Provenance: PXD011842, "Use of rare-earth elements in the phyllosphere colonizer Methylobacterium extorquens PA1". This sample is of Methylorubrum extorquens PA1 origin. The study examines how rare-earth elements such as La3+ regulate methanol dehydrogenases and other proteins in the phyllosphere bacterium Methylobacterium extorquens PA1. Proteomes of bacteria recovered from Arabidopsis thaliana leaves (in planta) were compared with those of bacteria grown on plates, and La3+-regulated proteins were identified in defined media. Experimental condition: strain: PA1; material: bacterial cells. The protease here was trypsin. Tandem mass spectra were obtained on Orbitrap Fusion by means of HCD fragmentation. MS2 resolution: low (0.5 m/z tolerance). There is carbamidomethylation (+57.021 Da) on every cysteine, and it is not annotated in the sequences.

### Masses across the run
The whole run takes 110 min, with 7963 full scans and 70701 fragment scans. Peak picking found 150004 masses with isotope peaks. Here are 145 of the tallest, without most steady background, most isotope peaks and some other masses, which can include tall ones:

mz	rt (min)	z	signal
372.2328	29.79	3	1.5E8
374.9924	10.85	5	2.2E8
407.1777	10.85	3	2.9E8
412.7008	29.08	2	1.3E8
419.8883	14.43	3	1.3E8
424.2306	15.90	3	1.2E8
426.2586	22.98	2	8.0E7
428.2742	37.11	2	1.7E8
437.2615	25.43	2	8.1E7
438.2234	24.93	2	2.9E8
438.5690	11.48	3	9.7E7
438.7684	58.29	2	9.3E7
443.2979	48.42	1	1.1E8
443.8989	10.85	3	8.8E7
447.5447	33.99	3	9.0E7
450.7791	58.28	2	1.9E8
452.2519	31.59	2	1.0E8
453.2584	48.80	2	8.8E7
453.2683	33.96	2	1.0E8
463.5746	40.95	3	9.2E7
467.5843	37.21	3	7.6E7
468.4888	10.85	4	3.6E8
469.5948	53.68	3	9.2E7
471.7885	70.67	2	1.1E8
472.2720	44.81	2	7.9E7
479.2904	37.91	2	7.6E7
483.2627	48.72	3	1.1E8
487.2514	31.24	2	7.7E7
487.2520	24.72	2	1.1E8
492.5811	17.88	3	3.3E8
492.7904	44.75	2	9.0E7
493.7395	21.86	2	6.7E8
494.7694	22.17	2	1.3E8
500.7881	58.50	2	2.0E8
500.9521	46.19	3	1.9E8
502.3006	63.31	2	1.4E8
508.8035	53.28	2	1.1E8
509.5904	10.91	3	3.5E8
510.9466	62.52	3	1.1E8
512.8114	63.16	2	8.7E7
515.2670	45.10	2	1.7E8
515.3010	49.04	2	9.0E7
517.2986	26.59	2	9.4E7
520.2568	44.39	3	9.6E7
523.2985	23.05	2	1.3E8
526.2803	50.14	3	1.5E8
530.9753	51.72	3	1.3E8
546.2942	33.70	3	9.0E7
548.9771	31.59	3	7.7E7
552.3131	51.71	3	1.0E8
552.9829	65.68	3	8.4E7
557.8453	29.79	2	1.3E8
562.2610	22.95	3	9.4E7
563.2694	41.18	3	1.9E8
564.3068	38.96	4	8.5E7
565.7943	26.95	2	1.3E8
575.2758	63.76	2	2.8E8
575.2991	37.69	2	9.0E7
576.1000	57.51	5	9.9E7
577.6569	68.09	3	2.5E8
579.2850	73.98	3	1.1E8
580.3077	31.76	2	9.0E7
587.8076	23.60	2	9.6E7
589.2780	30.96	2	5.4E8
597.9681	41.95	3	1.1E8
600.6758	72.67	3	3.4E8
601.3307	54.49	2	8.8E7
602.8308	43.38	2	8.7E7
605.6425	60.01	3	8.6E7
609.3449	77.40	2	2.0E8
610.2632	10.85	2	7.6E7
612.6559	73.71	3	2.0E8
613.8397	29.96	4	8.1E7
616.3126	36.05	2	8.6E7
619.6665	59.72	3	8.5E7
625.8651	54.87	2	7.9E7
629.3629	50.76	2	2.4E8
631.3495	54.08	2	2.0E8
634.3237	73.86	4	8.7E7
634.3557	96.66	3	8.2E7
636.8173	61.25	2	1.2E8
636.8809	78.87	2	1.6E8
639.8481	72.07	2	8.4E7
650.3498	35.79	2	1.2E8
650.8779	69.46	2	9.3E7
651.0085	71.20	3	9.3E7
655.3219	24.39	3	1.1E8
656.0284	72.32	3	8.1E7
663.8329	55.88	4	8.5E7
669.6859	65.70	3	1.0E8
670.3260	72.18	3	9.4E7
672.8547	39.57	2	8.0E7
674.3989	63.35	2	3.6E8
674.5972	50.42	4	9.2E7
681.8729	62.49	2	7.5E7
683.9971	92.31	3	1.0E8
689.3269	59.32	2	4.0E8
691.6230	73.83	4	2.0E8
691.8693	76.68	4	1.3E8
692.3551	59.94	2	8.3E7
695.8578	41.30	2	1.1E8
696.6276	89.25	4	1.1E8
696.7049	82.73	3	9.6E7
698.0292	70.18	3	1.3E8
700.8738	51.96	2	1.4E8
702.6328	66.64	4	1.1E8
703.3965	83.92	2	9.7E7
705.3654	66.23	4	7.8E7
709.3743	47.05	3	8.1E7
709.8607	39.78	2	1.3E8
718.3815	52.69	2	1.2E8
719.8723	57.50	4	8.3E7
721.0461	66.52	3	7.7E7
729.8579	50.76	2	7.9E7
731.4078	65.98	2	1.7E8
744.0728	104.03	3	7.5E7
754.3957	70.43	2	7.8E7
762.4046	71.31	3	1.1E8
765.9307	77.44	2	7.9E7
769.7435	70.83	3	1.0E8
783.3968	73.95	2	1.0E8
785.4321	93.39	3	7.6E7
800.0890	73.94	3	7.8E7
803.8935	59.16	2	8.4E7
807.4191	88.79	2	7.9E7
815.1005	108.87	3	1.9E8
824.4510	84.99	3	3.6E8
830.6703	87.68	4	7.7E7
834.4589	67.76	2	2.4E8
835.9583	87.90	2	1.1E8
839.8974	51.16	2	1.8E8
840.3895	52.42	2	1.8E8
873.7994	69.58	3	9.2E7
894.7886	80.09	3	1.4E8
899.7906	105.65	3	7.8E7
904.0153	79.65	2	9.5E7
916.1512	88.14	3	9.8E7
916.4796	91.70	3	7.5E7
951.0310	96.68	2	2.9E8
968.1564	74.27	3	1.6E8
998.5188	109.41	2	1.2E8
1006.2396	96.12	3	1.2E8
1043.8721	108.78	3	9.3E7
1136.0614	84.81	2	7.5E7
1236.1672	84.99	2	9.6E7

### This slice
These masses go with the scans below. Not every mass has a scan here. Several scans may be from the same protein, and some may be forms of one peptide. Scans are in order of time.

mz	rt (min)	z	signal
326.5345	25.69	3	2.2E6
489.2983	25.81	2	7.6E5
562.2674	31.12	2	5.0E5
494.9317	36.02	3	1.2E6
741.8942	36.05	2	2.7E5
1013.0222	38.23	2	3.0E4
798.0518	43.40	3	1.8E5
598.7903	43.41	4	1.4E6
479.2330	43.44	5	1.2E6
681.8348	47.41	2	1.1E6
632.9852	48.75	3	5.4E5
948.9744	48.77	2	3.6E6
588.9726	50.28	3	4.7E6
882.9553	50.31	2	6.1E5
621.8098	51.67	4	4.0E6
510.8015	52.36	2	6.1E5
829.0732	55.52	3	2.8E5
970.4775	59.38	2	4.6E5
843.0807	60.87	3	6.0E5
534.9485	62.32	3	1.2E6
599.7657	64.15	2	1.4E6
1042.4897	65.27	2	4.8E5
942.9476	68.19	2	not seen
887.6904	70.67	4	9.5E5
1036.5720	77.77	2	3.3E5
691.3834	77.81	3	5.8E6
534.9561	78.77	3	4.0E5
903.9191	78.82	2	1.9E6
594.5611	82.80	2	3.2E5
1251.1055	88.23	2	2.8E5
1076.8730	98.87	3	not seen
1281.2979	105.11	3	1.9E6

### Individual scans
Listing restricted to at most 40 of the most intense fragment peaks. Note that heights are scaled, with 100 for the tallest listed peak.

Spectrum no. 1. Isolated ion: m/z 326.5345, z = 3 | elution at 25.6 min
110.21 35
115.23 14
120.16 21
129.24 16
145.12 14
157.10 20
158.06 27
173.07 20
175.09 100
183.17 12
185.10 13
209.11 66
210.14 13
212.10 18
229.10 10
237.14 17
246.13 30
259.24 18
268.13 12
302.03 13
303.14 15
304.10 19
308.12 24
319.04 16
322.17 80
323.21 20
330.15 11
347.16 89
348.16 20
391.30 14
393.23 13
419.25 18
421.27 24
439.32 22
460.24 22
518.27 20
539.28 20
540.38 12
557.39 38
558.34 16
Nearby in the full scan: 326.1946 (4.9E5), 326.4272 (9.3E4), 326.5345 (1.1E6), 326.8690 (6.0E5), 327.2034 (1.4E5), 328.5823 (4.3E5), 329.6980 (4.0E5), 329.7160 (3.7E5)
Annotated peaks:
* 175.09 = y1
* 246.13 = y2
* 347.16 = y3
* 460.24 = y4
* 557.39 = y5
* 185.10 = b2
* 322.17 = b3
* 421.27 = b4
* 518.27 = b5
* 158.06 = y1-NH3
* 229.10 = y2-NH3
* 330.15 = y3-NH3
* 157.10 = a2 or y1-H2O
* 110.21 = Imm-H
* 558.34 = y5 iso1
ID: LAHVPLTAR (confidence 0.99)
From: Phosphomethylpyrimidine synthase (thiC, B7KV83, Methylorubrum extorquens)

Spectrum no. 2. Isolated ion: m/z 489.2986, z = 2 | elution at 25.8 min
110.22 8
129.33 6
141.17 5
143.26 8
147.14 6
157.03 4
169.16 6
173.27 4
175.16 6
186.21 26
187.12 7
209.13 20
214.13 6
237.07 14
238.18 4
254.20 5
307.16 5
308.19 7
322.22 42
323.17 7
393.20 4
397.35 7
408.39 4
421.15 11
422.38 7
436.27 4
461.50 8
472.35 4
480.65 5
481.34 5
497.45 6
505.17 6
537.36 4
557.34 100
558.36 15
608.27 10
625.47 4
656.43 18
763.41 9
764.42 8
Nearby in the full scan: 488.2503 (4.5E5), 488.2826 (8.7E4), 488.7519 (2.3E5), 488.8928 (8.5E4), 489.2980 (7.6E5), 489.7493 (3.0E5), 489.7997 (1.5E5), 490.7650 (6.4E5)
Same neutral mass as scan 1, at another charge and at about the same time. The peaks in common include scan 1's b3, b4, y1 and y5.
Annotated peaks:
* 175.16 = y1
* 557.34 = y5
* 656.43 = y6
* 397.35 = y7++
* 322.22 = b3
* 421.15 = b4
* 110.22 = Imm-H
* 558.36 = y5 iso1
ID: LAHVPLTAR (confidence 0.98)
From: Phosphomethylpyrimidine synthase (thiC, B7KV83, Methylorubrum extorquens)

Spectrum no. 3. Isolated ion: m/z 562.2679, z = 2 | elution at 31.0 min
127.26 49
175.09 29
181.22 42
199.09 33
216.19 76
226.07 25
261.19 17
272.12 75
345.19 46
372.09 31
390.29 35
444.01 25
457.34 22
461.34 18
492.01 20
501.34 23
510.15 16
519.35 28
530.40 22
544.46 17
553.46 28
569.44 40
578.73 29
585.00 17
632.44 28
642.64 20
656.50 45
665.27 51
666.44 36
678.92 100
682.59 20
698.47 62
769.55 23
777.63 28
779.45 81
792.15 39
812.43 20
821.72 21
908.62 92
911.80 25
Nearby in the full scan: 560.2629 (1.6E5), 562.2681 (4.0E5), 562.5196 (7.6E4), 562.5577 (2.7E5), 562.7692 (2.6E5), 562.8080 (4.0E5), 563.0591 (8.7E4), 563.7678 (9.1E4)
Annotated peaks:
* 261.19 = y3
* 390.29 = y4
* 519.35 = y5
* 632.44 = y6
* 779.45 = y7
* 908.62 = y8
* 216.19 = b2
* 345.19 = b3
* 501.34 = y5-H2O
* 199.09 = b2-NH3
* 553.46 = precursor-H2O++
ID: SQEFLEEGGK (confidence 0.99)
From: Phosphomethylpyrimidine synthase (thiC, B7KV83, Methylorubrum extorquens)

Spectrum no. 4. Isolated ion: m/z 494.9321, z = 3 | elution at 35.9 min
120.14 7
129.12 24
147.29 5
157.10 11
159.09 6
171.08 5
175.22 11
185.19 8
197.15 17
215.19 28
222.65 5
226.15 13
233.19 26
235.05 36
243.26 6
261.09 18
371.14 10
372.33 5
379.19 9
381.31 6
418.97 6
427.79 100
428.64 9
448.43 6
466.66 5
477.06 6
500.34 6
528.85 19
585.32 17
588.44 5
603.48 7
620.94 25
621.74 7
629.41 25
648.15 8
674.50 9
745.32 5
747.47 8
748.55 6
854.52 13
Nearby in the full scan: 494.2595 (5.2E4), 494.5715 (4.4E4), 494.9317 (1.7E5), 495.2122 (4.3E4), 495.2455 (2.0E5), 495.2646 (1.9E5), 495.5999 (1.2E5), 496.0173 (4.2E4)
Annotated peaks:
* 175.22 = y1
* 500.34 = y4
* 379.19 = y6++
* 528.85 = y9++
* 585.32 = y10++
* 620.94 = y11++
* 243.26 = b2
* 157.10 = y1-H2O
* 226.15 = b2-NH3
* 215.19 = a2
* 427.79 = y7++ or b8++
* 629.41 = y5 or b6
* 854.52 = y7 or b8
ID: EIALSDPKEEPVR (confidence 0.99)
From: Phosphomethylpyrimidine synthase (thiC, B7KV83, Methylorubrum extorquens)

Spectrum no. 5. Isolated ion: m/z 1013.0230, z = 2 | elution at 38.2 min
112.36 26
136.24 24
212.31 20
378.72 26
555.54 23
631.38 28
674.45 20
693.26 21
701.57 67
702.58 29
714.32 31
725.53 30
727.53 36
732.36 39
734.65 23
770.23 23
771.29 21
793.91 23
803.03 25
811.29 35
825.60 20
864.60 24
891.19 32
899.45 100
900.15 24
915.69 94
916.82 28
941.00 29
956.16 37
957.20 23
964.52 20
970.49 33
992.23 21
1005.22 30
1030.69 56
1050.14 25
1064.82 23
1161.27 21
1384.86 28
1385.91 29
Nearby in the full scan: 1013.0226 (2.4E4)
Annotated peaks:
* 674.45 = y6
* 1030.69 = y10
* 1384.86 = y14
* 693.26 = y14++
* 793.91 = y16++
* 899.45 = y18++
* 1385.91 = y14 iso1
ID: DLPNSNPASVTTGPVQGSRK (confidence 0.90)
From: Phosphomethylpyrimidine synthase (thiC, B7KV83, Methylorubrum extorquens)

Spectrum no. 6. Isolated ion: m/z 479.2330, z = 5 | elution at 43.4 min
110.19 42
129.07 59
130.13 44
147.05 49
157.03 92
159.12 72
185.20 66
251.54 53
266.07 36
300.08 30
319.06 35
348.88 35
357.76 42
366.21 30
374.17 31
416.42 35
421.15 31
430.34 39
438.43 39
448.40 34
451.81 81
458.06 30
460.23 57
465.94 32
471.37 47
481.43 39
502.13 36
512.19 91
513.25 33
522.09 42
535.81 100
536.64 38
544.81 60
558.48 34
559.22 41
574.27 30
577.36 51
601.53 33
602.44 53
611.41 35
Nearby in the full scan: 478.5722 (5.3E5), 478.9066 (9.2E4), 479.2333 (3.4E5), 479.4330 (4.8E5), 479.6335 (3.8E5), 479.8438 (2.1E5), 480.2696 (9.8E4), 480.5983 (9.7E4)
Annotated peaks:
* 147.05 = y1
* 512.19 = y4
* 611.41 = y5
* 544.81 = y10++
* 601.53 = y11++
* 185.20 = b2
* 157.03 = a2
* 458.06 = a4
* 110.19 = Imm-H
* 159.12 = Imm-W
* 513.25 = y4 iso1
ID: IAWDKGCQTMIEGPGHVPMHK (confidence 0.90)
From: Phosphomethylpyrimidine synthase (thiC, B7KV83, Methylorubrum extorquens)

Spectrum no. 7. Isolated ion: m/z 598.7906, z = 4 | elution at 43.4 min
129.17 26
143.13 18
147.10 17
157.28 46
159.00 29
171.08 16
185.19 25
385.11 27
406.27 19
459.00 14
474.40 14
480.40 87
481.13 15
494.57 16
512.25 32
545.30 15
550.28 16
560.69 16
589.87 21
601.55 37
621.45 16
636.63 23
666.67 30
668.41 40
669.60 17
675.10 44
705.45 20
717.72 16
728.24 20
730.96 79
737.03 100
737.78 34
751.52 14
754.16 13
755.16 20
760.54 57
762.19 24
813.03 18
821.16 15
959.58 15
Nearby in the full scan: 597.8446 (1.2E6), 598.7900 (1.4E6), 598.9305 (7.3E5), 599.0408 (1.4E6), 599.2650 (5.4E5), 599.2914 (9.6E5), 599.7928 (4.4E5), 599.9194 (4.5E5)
The same neutral mass as scan 6, in a different charge state and at about the same time. The peaks in common include scan 6's b2, y1, y4 and y11++.
Annotated peaks:
* 147.10 = y1
* 512.25 = y4
* 601.55 = y11++
* 666.67 = y12++
* 636.63 = y17+++
* 675.10 = y18+++
* 760.54 = y20+++
* 185.19 = b2
* 129.17 = y1-H2O
* 157.28 = a2
* 480.40 = b8++ or y9++
* 717.72 = y13++ or b12++
* 737.03 = y19+++ or b13-H2O++
* 959.58 = y9 or b8
* 159.00 = Imm-W
ID: IAWDKGCQTMIEGPGHVPMHK (confidence 0.98)
From: Phosphomethylpyrimidine synthase (thiC, B7KV83, Methylorubrum extorquens)

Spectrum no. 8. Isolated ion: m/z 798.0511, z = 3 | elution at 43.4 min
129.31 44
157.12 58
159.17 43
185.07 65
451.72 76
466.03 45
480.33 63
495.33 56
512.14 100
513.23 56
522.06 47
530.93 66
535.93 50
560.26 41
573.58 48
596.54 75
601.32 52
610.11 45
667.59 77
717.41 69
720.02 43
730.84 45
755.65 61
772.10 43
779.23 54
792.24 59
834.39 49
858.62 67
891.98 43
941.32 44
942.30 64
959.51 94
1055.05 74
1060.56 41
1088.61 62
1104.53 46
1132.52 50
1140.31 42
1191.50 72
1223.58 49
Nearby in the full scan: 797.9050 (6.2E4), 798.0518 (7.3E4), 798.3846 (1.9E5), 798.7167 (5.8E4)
The same neutral mass as scan 7, at another charge and at about the same time. Shared peaks include that scan's b2, y4 and y11++.
Annotated peaks:
* 512.14 = y4
* 1088.61 = y10
* 601.32 = y11++
* 1104.53 = y19++
* 1140.31 = y20++
* 185.07 = b2
* 1060.56 = b9
* 530.93 = b9++
* 1191.50 = b10
* 596.54 = b10++
* 1055.05 = b19++
* 157.12 = a2
* 480.33 = b8++ or y9++
* 717.41 = y13++ or b12++
* 959.51 = y9 or b8
* 792.24 = precursor-H2O+++
* 159.17 = Imm-W
ID: IAWDKGCQTMIEGPGHVPMHK (confidence 0.99)
From: Phosphomethylpyrimidine synthase (thiC, B7KV83, Methylorubrum extorquens)

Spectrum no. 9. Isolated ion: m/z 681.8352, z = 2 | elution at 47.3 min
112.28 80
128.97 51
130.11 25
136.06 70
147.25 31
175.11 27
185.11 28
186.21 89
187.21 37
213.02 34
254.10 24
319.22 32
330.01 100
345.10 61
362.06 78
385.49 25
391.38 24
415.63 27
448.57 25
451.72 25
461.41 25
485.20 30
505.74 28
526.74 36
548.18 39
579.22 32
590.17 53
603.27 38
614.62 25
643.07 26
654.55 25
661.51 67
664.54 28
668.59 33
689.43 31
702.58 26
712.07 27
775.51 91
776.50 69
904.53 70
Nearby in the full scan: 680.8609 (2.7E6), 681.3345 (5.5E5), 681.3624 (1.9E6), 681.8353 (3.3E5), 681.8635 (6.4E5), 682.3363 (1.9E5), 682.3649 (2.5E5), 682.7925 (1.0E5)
Annotated peaks: none
ID: no reliable match

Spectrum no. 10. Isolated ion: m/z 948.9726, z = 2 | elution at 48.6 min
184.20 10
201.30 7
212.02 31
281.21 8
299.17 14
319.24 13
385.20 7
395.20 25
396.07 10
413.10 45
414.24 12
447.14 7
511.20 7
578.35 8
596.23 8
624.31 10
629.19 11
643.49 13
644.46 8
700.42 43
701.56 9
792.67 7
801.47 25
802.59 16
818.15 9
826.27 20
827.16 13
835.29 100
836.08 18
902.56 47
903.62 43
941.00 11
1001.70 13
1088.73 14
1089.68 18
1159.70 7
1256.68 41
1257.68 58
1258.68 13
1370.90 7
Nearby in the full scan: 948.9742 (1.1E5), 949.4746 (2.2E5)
Against scan 5, this peptide measures about 128.10 Da lighter. Shifted by that mass, divided by the ion's charge: scan 5's y10 to 902.56 (y9 here), y14 to 1256.68 (y13 here), y14++ to 629.19 (y13++ here), y18++ to 835.29 (y17++ here).
Annotated peaks:
* 319.24 = y3
* 447.14 = y4
* 643.49 = y6
* 700.42 = y7
* 801.47 = y8
* 902.56 = y9
* 1001.70 = y10
* 1088.73 = y11
* 1159.70 = y12
* 1256.68 = y13
* 629.19 = y13++
* 1370.90 = y14
* 835.29 = y17++
* 624.31 = b6-NH3
* 201.30 = a2
* 701.56 = y7 iso1
* 802.59 = y8 iso1
ID: DLPNSNPASVTTGPVQGSR (confidence 0.99)
From: Phosphomethylpyrimidine synthase (thiC, B7KV83, Methylorubrum extorquens)

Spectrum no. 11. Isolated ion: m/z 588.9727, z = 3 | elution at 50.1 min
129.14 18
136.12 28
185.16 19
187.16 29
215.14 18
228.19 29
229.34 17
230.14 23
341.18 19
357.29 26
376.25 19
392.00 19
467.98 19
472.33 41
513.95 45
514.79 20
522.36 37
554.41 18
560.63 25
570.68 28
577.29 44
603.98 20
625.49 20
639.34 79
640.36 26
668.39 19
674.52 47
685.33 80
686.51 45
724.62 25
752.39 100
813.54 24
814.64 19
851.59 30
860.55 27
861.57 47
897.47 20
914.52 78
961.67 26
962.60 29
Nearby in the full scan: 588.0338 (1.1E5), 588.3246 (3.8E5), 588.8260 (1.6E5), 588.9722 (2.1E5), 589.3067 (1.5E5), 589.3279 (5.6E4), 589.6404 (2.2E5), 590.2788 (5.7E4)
Annotated peaks:
* 522.36 = y4
* 685.33 = y5
* 813.54 = y6
* 914.52 = y7
* 357.29 = b3
* 639.34 = b6
* 752.39 = b7
* 851.59 = b8
* 376.25 = y3-NH3
* 668.39 = y5-NH3
* 897.47 = y7-NH3
* 467.98 = b9-H2O++
* 129.14 = a1
* 228.19 = b2 or y2-H2O
* 136.12 = Imm-Y
* 640.36 = b6 iso1
* 686.51 = y5 iso1
ID: RAEPGQLVTQYEFAR (confidence 0.99)
From: Phosphomethylpyrimidine synthase (thiC, B7KV83, Methylorubrum extorquens)

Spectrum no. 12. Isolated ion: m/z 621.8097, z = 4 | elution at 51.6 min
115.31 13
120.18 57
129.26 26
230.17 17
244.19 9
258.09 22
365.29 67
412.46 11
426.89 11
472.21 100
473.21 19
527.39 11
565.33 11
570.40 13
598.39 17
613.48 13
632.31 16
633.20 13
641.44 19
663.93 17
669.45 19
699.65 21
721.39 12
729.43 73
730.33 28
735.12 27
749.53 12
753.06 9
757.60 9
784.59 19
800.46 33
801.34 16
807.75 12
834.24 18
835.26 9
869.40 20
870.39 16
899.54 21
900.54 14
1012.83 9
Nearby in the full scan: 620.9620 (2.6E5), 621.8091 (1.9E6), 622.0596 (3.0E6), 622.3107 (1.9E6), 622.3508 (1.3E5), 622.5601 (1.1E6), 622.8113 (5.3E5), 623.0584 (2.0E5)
Annotated peaks:
* 472.21 = y4
* 632.31 = y5
* 729.43 = y6
* 365.29 = y6++
* 800.46 = y7
* 899.54 = y8
* 699.65 = y13++
* 735.12 = y14++
* 753.06 = y21+++
* 115.31 = b2++
* 869.40 = b8
* 565.33 = b5-H2O
* 784.59 = b15-H2O++
* 663.93 = y12++ or b13-H2O++
* 120.18 = Imm-F
* 473.21 = y4 iso1
* 730.33 = y6 iso1
* 801.34 = y7 iso1
* 900.54 = y8 iso1
ID: EVKPEDNGFAAADKLVAPCPAER (confidence 0.99)
From: Phosphomethylpyrimidine synthase (thiC, B7KV83, Methylorubrum extorquens)

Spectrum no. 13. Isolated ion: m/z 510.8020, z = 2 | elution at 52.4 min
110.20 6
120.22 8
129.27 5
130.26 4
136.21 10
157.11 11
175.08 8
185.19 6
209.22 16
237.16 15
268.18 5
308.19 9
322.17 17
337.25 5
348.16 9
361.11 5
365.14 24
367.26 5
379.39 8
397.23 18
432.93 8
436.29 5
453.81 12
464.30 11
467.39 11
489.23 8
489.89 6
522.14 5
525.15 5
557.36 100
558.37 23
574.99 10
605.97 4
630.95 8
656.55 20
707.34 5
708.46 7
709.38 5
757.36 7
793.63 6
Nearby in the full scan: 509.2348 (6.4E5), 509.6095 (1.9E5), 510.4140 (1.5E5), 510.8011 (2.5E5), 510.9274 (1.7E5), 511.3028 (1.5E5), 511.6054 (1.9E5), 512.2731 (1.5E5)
Against scan 2, this peptide measures about 43.01 Da heavier. Recurring here: that scan's y1, y5, y6 and y7++. Moved by the same mass: that scan's b3 to 365.14, b4 to 464.30.
Annotated peaks:
* 175.08 = y1
* 557.36 = y5
* 656.55 = y6
* 793.63 = y7
* 397.23 = y7++
* 432.93 = y8++
* 157.11 = b1
* 365.14 = b3
* 464.30 = b4
* 757.36 = b7-H2O
* 129.27 = a1
* 337.25 = a3
* 436.29 = a4
* 110.20 = Imm-H
* 558.37 = y5 iso1
ID: (carb)-LAHVPLTAR (confidence 0.85)
From: Phosphomethylpyrimidine synthase (thiC, B7KV83, Methylorubrum extorquens)

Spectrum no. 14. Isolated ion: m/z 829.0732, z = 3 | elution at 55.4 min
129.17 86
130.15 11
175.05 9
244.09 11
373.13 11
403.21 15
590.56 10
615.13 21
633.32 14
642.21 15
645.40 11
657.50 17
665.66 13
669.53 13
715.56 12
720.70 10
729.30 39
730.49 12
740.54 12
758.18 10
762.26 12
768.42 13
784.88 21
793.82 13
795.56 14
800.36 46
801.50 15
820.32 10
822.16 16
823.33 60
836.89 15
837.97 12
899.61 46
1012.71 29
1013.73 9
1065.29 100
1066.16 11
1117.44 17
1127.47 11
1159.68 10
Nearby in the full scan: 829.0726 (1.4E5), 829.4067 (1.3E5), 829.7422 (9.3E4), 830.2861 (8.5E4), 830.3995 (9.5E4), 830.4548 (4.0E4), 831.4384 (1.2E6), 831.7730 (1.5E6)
Compared with scan 12, this peptide measures about 0.99 Da heavier. Shared peaks include scan 12's y6, y7 and y8.
Annotated peaks:
* 175.05 = y1
* 729.30 = y6
* 800.36 = y7
* 899.61 = y8
* 1012.71 = y9
* 836.89 = y16++
* 1065.29 = y20++
* 1159.68 = b11
* 793.82 = b15++
* 795.56 = b7-H2O
* 823.33 = precursor-H2O+++
* 730.49 = y6 iso1
* 801.50 = y7 iso1
* 1013.73 = y9 iso1
ID: EVKPEDN(deam)GFAAADKLVAPCPAER (confidence 0.85)
From: Phosphomethylpyrimidine synthase (thiC, B7KV83, Methylorubrum extorquens)

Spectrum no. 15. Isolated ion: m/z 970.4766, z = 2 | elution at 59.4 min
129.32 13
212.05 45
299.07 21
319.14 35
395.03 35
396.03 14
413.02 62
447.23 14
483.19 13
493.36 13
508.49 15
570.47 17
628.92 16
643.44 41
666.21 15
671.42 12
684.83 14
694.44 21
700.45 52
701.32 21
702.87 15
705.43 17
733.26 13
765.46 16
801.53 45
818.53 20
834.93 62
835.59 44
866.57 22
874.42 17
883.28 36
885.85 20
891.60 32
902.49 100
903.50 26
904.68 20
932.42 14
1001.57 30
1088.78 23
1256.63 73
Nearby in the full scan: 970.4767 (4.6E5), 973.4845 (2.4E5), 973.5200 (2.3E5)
Against scan 10, the neutral mass is about 43.01 Da heavier. The peaks in common include that scan's y7, y8, y9, y10, y11, y13, y13++ and y17++.
Annotated peaks:
* 319.14 = y3
* 447.23 = y4
* 643.44 = y6
* 700.45 = y7
* 801.53 = y8
* 902.49 = y9
* 1001.57 = y10
* 1088.78 = y11
* 1256.63 = y13
* 628.92 = y13++
* 834.93 = y17++
* 891.60 = y18++
* 483.19 = b4
* 570.47 = b5
* 666.21 = b6-H2O
* 701.32 = y7 iso1
* 903.50 = y9 iso1
ID: (carb)-DLPNSNPASVTTGPVQGSR (confidence 0.85)
From: Phosphomethylpyrimidine synthase (thiC, B7KV83, Methylorubrum extorquens)

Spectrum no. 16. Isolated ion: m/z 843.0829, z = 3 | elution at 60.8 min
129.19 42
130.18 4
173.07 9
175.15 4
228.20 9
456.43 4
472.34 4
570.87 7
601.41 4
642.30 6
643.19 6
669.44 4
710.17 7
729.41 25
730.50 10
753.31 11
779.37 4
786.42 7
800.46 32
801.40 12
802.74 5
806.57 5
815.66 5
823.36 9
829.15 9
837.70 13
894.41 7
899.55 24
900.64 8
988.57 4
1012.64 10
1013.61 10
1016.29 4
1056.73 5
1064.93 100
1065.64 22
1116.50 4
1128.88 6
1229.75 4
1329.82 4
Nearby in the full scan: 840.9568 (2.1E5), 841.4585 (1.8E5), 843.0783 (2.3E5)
Relative to scan 12, this peptide measures about 43.02 Da heavier. Shared peaks include that scan's y4, y6, y7 and y8.
Annotated peaks:
* 175.15 = y1
* 472.34 = y4
* 729.41 = y6
* 800.46 = y7
* 899.55 = y8
* 1012.64 = y9
* 570.87 = y10++
* 1016.29 = y19++
* 1064.93 = y20++
* 710.17 = y20+++
* 1128.88 = y21++
* 173.07 = b1
* 601.41 = b11++
* 730.50 = y6 iso1
* 801.40 = y7 iso1
* 900.64 = y8 iso1
ID: (carb)-EVKPEDNGFAAADKLVAPCPAER (confidence 0.85)
From: Phosphomethylpyrimidine synthase (thiC, B7KV83, Methylorubrum extorquens)

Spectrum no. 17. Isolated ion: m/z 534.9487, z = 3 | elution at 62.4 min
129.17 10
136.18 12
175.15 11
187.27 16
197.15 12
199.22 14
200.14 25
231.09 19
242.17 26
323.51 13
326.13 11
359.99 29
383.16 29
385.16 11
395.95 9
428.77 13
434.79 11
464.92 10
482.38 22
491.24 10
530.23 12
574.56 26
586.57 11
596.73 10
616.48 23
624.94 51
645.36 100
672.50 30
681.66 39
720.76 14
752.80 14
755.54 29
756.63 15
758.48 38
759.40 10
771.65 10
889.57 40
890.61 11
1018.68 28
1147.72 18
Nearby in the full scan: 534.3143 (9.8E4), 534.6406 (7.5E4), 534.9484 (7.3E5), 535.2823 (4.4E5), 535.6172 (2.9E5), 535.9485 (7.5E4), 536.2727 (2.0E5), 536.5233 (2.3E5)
Annotated peaks:
* 175.15 = y1
* 482.38 = y4
* 645.36 = y5
* 323.51 = y5++
* 758.48 = y6
* 889.57 = y7
* 1018.68 = y8
* 1147.72 = y9
* 574.56 = y9++
* 624.94 = y10++
* 681.66 = y11++
* 129.17 = b2
* 242.17 = b3
* 672.50 = y11-H2O++
* 136.18 = Imm-Y
* 759.40 = y6 iso1
* 890.61 = y7 iso1
ID: AGIITEEMIYVAHR (confidence 0.99)
From: Phosphomethylpyrimidine synthase (thiC, B7KV83, Methylorubrum extorquens)

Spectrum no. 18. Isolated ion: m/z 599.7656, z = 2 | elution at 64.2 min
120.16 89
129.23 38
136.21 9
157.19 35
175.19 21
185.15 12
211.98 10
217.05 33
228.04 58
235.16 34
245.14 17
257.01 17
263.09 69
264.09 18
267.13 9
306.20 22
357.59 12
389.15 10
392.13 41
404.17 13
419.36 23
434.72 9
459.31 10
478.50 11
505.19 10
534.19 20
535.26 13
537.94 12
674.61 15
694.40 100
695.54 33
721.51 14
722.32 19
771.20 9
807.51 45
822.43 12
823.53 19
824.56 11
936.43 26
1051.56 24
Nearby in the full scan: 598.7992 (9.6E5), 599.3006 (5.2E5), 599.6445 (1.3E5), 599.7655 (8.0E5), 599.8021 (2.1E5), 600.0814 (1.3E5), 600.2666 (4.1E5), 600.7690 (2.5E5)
Annotated peaks:
* 175.19 = y1
* 306.20 = y2
* 419.36 = y3
* 534.19 = y4
* 694.40 = y5
* 807.51 = y6
* 404.17 = y6++
* 936.43 = y7
* 1051.56 = y8
* 263.09 = b2
* 392.13 = b3
* 505.19 = b4
* 157.19 = y1-H2O
* 245.14 = b2-H2O
* 235.16 = a2
* 695.54 = y5 iso1
ID: FDEICDIMR (confidence 0.99)
From: Phosphomethylpyrimidine synthase (thiC, B7KV83, Methylorubrum extorquens)

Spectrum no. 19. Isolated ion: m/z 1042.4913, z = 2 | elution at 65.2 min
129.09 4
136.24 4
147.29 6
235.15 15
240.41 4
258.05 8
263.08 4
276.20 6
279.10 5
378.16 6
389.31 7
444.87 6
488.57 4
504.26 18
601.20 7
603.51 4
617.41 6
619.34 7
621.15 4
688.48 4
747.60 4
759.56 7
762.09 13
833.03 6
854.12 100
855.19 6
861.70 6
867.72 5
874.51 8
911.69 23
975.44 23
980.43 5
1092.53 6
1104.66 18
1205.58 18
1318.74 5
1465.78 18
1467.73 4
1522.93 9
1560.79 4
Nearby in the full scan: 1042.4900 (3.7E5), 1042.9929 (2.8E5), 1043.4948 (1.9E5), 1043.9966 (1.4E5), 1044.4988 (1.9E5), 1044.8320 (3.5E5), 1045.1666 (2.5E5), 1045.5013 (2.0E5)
Annotated peaks:
* 147.29 = y1
* 276.20 = y2
* 389.31 = y3
* 504.26 = y4
* 617.41 = y5
* 759.56 = y7
* 874.51 = y8
* 975.44 = y9
* 488.57 = y9++
* 1104.66 = y10
* 1205.58 = y11
* 603.51 = y11++
* 1465.78 = y13
* 1522.93 = y14
* 762.09 = y14++
* 854.12 = y16++
* 911.69 = y17++
* 263.08 = b2
* 378.16 = b3
* 619.34 = b6
* 980.43 = b9
* 1467.73 = b14
* 129.09 = y1-H2O
* 258.05 = y2-H2O
* 601.20 = b6-H2O
* 1092.53 = b10-NH3
* 235.15 = a2
* 136.24 = Imm-Y
ID: VYDPSGPYTETDAAIDLEK (confidence 0.99)
From: Phosphomethylpyrimidine synthase (thiC, B7KV83, Methylorubrum extorquens)

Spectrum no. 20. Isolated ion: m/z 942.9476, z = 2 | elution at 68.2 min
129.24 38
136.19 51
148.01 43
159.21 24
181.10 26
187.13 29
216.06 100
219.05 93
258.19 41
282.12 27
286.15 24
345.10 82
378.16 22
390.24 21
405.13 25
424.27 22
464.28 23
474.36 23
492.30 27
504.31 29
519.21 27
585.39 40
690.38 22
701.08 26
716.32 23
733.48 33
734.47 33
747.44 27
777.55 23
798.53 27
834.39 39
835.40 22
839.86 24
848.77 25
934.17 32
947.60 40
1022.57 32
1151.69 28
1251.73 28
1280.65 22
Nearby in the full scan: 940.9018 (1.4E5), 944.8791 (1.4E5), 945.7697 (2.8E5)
Relative to scan 3, the neutral mass is about 761.36 Da heavier. Shared peaks include scan 3's b2 and b3. Moved by the same mass: scan 3's y3 to 1022.57 (y10 here), y4 to 1151.69 (y11 here), y5 to 1280.65 (y12 here).
Annotated peaks:
* 148.01 = y1
* 219.05 = y2
* 405.13 = y4
* 504.31 = y5
* 1022.57 = y10
* 1151.69 = y11
* 1280.65 = y12
* 216.06 = b2
* 345.10 = b3
* 492.30 = b4
* 734.47 = b6
* 798.53 = b14++
* 716.32 = b6-H2O
* 464.28 = a4
* 474.36 = b4-H2O or y9-H2O++
* 934.17 = precursor-H2O++
* 136.19 = Imm-Y
ID: SQEFLEEGGKLYVDAAE (confidence 0.99)
From: Phosphomethylpyrimidine synthase (thiC, B7KV83, Methylorubrum extorquens)

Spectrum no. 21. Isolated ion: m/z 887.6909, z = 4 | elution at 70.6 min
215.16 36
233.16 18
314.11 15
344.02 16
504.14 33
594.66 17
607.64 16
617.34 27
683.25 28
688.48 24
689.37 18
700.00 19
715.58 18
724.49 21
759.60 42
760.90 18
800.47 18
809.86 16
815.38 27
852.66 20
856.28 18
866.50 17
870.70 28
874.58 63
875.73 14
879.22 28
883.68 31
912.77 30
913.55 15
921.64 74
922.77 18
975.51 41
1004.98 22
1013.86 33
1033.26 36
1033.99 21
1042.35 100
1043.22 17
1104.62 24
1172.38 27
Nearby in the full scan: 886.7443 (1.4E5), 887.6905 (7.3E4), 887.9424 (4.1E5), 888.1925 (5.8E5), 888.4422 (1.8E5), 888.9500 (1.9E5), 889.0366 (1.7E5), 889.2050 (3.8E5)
Against scan 19, this peptide measures about 1463.77 Da heavier. The peaks in common include that scan's y4, y5, y7, y8, y9 and y10.
Annotated peaks:
* 504.14 = y4
* 617.34 = y5
* 688.48 = y6
* 759.60 = y7
* 874.58 = y8
* 975.51 = y9
* 1104.62 = y10
* 314.11 = b3
* 921.64 = b16++
* 1013.86 = b18++
* 1042.35 = b19++
* 1172.38 = b21++
* 912.77 = b16-H2O++
* 1033.26 = b19-H2O++
* 215.16 = a2
* 875.73 = y8 iso1
ID: EIALSDPKEEPVRVYDPSGPYTETDAAIDLEK (confidence 0.90)
From: Phosphomethylpyrimidine synthase (thiC, B7KV83, Methylorubrum extorquens)

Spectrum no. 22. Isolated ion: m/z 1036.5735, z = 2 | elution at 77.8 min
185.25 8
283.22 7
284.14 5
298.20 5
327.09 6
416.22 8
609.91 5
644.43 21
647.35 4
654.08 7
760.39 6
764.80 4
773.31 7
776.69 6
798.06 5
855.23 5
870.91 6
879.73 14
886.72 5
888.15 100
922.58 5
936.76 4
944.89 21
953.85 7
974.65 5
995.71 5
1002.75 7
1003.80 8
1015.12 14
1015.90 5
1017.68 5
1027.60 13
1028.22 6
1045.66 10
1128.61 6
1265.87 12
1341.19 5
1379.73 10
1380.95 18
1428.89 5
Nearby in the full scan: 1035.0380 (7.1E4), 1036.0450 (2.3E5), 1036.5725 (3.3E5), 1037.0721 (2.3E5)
Annotated peaks:
* 416.22 = y4
* 644.43 = y6
* 773.31 = y7
* 886.72 = y8
* 1128.61 = y10
* 1265.87 = y11
* 1379.73 = y12
* 888.15 = y16++
* 185.25 = b2
* 298.20 = b3
* 1428.89 = b13
* 327.09 = y3-H2O
* 944.89 = y17++ or b9
* 1027.60 = precursor-H2O++
ID: AIIPANINHLELEPMAIGR (confidence 0.99)
From: Phosphomethylpyrimidine synthase (thiC, B7KV83, Methylorubrum extorquens)

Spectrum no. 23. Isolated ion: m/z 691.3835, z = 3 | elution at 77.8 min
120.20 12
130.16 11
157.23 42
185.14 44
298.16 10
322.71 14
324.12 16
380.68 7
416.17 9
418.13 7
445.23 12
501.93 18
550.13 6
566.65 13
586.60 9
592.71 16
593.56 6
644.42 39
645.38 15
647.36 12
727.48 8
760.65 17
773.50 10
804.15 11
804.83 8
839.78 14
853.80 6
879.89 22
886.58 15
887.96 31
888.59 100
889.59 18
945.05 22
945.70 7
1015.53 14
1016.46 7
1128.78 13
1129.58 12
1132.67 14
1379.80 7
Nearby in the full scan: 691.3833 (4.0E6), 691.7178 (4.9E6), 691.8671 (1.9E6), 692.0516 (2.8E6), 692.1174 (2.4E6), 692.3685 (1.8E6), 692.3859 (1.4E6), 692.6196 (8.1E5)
The same neutral mass as scan 22, in a different charge state and at about the same time. The peaks in common include scan 22's b3, y4, y6, y7, y8, y10, y12 and y16++.
Annotated peaks:
* 416.17 = y4
* 644.42 = y6
* 322.71 = y6++
* 773.50 = y7
* 886.58 = y8
* 1015.53 = y9
* 1128.78 = y10
* 1379.80 = y12
* 804.15 = y14++
* 839.78 = y15++
* 887.96 = y16++
* 592.71 = y16+++
* 185.14 = b2
* 298.16 = b3
* 157.23 = a2
* 645.38 = y6 iso1
* 1016.46 = y9 iso1
ID: AIIPANINHLELEPMAIGR (confidence 0.99)
From: Phosphomethylpyrimidine synthase (thiC, B7KV83, Methylorubrum extorquens)

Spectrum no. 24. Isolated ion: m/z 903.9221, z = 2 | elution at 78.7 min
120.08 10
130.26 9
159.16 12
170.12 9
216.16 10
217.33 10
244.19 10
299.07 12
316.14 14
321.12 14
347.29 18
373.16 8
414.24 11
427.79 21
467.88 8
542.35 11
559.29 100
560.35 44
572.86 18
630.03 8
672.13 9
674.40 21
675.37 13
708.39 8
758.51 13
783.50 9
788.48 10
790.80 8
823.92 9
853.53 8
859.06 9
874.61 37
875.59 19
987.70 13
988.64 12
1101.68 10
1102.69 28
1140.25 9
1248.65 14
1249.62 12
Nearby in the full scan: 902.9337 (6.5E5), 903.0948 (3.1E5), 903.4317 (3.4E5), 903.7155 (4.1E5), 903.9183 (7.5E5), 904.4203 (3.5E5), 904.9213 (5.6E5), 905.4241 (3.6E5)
Annotated peaks:
* 347.29 = y3
* 674.40 = y6
* 874.61 = y8
* 987.70 = y9
* 1101.68 = y10
* 316.14 = b2
* 542.35 = b4-NH3 or y5-NH3
* 559.29 = y5 or b4
* 1248.65 = b10 or y11
* 120.08 = Imm-F
* 875.59 = y8 iso1
ID: WEDQFNLSLDPDTAR (confidence 0.99)
From: Phosphomethylpyrimidine synthase (thiC, B7KV83, Methylorubrum extorquens)

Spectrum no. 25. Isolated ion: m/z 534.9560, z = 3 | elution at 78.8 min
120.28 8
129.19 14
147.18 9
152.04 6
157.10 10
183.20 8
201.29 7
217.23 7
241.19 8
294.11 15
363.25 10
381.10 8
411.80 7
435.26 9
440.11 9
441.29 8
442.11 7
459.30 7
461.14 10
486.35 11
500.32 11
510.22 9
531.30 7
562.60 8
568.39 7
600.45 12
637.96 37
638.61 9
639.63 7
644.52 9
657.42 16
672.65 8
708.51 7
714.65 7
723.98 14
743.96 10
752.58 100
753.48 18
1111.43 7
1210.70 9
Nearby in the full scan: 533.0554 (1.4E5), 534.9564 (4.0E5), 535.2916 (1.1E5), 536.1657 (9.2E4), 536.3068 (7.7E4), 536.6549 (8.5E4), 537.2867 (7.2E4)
Annotated peaks:
* 147.18 = y1
* 294.11 = y2
* 708.51 = y5
* 637.96 = y10++
* 723.98 = y12++
* 752.58 = y13++
* 157.10 = b2
* 1210.70 = b11
* 129.19 = a2 or y1-H2O
* 120.28 = Imm-F
ID: VGGDPLKLDWEVFK (confidence 0.99)
From: Phosphomethylpyrimidine synthase (thiC, B7KV83, Methylorubrum extorquens)

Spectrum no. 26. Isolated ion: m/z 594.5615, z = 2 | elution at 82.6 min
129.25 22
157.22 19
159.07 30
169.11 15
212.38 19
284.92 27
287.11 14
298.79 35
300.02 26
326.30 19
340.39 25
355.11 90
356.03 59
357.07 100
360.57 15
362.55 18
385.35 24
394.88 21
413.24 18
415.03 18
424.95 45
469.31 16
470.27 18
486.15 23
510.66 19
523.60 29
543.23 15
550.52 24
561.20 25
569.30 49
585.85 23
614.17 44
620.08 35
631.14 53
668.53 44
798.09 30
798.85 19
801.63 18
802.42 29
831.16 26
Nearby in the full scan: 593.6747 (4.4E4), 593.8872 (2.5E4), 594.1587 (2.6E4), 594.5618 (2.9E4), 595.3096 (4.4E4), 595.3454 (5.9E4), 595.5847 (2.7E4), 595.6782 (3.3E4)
Annotated peaks: none
ID: unknown

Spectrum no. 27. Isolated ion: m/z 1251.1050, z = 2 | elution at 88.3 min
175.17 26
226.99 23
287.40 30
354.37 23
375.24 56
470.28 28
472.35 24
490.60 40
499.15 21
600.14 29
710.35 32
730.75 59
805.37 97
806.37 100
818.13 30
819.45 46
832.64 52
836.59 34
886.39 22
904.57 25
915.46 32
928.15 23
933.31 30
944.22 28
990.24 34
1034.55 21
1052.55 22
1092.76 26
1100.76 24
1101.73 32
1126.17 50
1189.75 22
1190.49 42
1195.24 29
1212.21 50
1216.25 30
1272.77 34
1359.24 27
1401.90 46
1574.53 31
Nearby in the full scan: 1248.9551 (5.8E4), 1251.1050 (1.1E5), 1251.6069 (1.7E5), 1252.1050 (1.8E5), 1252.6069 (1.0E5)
Annotated peaks:
* 175.17 = y1
* 375.24 = y3
* 490.60 = y4
* 805.37 = y7
* 933.31 = y8
* 1189.75 = y11
* 1401.90 = y13
* 886.39 = y17++
* 470.28 = b5
* 730.75 = b7
* 1100.76 = b11
* 472.35 = y4-H2O
ID: ADVLAMEEAGIVIGQAQPMSDAER (confidence 0.90)
From: Phosphomethylpyrimidine synthase (thiC, B7KV83, Methylorubrum extorquens)

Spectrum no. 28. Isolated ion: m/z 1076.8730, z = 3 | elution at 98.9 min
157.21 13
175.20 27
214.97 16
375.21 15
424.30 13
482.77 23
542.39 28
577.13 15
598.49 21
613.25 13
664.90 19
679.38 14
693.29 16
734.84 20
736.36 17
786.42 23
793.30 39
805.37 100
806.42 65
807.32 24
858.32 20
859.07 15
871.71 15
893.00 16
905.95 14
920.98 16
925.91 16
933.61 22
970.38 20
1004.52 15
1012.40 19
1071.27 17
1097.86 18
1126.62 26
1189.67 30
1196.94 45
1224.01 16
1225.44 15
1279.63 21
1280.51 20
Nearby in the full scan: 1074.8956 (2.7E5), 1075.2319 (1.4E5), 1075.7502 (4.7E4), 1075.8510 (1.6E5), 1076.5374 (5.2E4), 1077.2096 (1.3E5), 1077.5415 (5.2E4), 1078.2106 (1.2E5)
Annotated peaks:
* 175.20 = y1
* 375.21 = y3
* 577.13 = y5
* 805.37 = y7
* 933.61 = y8
* 1004.52 = y9
* 1189.67 = y11
* 786.42 = y15++
* 1196.94 = b11
* 793.30 = b14++
* 157.21 = y1-H2O
* 806.42 = y7 iso1
ID: ITQDLRADVLAMEEAGIVIGQAQPMSDAER isolated at M+1 (confidence 0.90)
From: Phosphomethylpyrimidine synthase (thiC, B7KV83, Methylorubrum extorquens)

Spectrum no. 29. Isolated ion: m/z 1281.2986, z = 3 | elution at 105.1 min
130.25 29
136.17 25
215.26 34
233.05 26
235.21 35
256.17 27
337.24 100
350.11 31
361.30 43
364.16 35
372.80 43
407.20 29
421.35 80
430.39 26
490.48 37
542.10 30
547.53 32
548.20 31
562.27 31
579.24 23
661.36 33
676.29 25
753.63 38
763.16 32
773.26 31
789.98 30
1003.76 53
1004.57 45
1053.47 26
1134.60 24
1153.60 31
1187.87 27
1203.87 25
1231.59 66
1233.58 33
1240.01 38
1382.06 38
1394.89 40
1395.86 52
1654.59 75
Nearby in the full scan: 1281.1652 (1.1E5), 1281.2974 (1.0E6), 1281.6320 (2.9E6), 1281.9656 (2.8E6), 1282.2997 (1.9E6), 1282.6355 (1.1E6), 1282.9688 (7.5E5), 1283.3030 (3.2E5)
Annotated peaks:
* 361.30 = y3
* 490.48 = y4
* 547.53 = y5
* 1003.76 = y9
* 1203.87 = y11
* 676.29 = y12++
* 1231.59 = y24++
* 235.21 = b2
* 350.11 = b3
* 1382.06 = b13
* 130.25 = y1-NH3
* 136.17 = Imm-Y
ID: AYDVSFSLGDGLRPGSIADANDAAQFAELETLGELTK (confidence 0.90)
From: Phosphomethylpyrimidine synthase (thiC, B7KV83, Methylorubrum extorquens)

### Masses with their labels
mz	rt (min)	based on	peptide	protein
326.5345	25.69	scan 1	LAHVPLTAR	thiC
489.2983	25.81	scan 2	LAHVPLTAR	thiC
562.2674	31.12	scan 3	SQEFLEEGGK	thiC
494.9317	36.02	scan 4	EIALSDPKEEPVR	thiC
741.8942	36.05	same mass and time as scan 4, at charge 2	EIALSDPKEEPVR	thiC
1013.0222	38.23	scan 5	DLPNSNPASVTTGPVQGSRK	thiC
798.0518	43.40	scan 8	IAWDKGCQTMIEGPGHVPMHK	thiC
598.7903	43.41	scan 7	IAWDKGCQTMIEGPGHVPMHK	thiC
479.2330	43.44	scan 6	IAWDKGCQTMIEGPGHVPMHK	thiC
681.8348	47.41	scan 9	unknown	-
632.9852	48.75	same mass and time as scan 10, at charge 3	DLPNSNPASVTTGPVQGSR	thiC
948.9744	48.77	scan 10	DLPNSNPASVTTGPVQGSR	thiC
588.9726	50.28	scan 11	RAEPGQLVTQYEFAR	thiC
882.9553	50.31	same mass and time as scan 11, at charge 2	RAEPGQLVTQYEFAR	thiC
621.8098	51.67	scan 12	EVKPEDNGFAAADKLVAPCPAER	thiC
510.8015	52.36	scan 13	(carb)-LAHVPLTAR	thiC
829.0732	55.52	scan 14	EVKPEDN(deam)GFAAADKLVAPCPAER	thiC
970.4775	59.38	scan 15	(carb)-DLPNSNPASVTTGPVQGSR	thiC
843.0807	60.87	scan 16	(carb)-EVKPEDNGFAAADKLVAPCPAER	thiC
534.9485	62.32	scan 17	AGIITEEMIYVAHR	thiC
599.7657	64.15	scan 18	FDEICDIMR	thiC
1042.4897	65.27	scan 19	VYDPSGPYTETDAAIDLEK	thiC
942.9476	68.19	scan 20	SQEFLEEGGKLYVDAAE	thiC
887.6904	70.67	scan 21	EIALSDPKEEPVRVYDPSGPYTETDAAIDLEK	thiC
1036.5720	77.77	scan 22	AIIPANINHLELEPMAIGR	thiC
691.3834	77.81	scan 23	AIIPANINHLELEPMAIGR	thiC
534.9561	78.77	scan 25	VGGDPLKLDWEVFK	thiC
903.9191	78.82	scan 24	WEDQFNLSLDPDTAR	thiC
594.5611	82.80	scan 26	unknown	-
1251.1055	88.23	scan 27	ADVLAMEEAGIVIGQAQPMSDAER	thiC
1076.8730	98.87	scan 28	ITQDLRADVLAMEEAGIVIGQAQPMSDAER isolated at M+1	thiC
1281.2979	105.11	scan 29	AYDVSFSLGDGLRPGSIADANDAAQFAELETLGELTK	thiC

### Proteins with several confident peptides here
- Scans 1, 2, 3, 4, 5, 6, 7, 8, 10, 11, 12, 13, 14, 15, 16, 17, 18, 19, 20, 21, 22, 23, 24, 25, 27, 28 and 29: 19 peptides of Phosphomethylpyrimidine synthase (thiC, B7KV83, Methylorubrum extorquens). These scans cover residues 9-28, 45-76, 98-120, 124-152, 196-214, 287-300, 322-330, 360-426, 533-547, 577-606 and 614-630 of its 630 residues.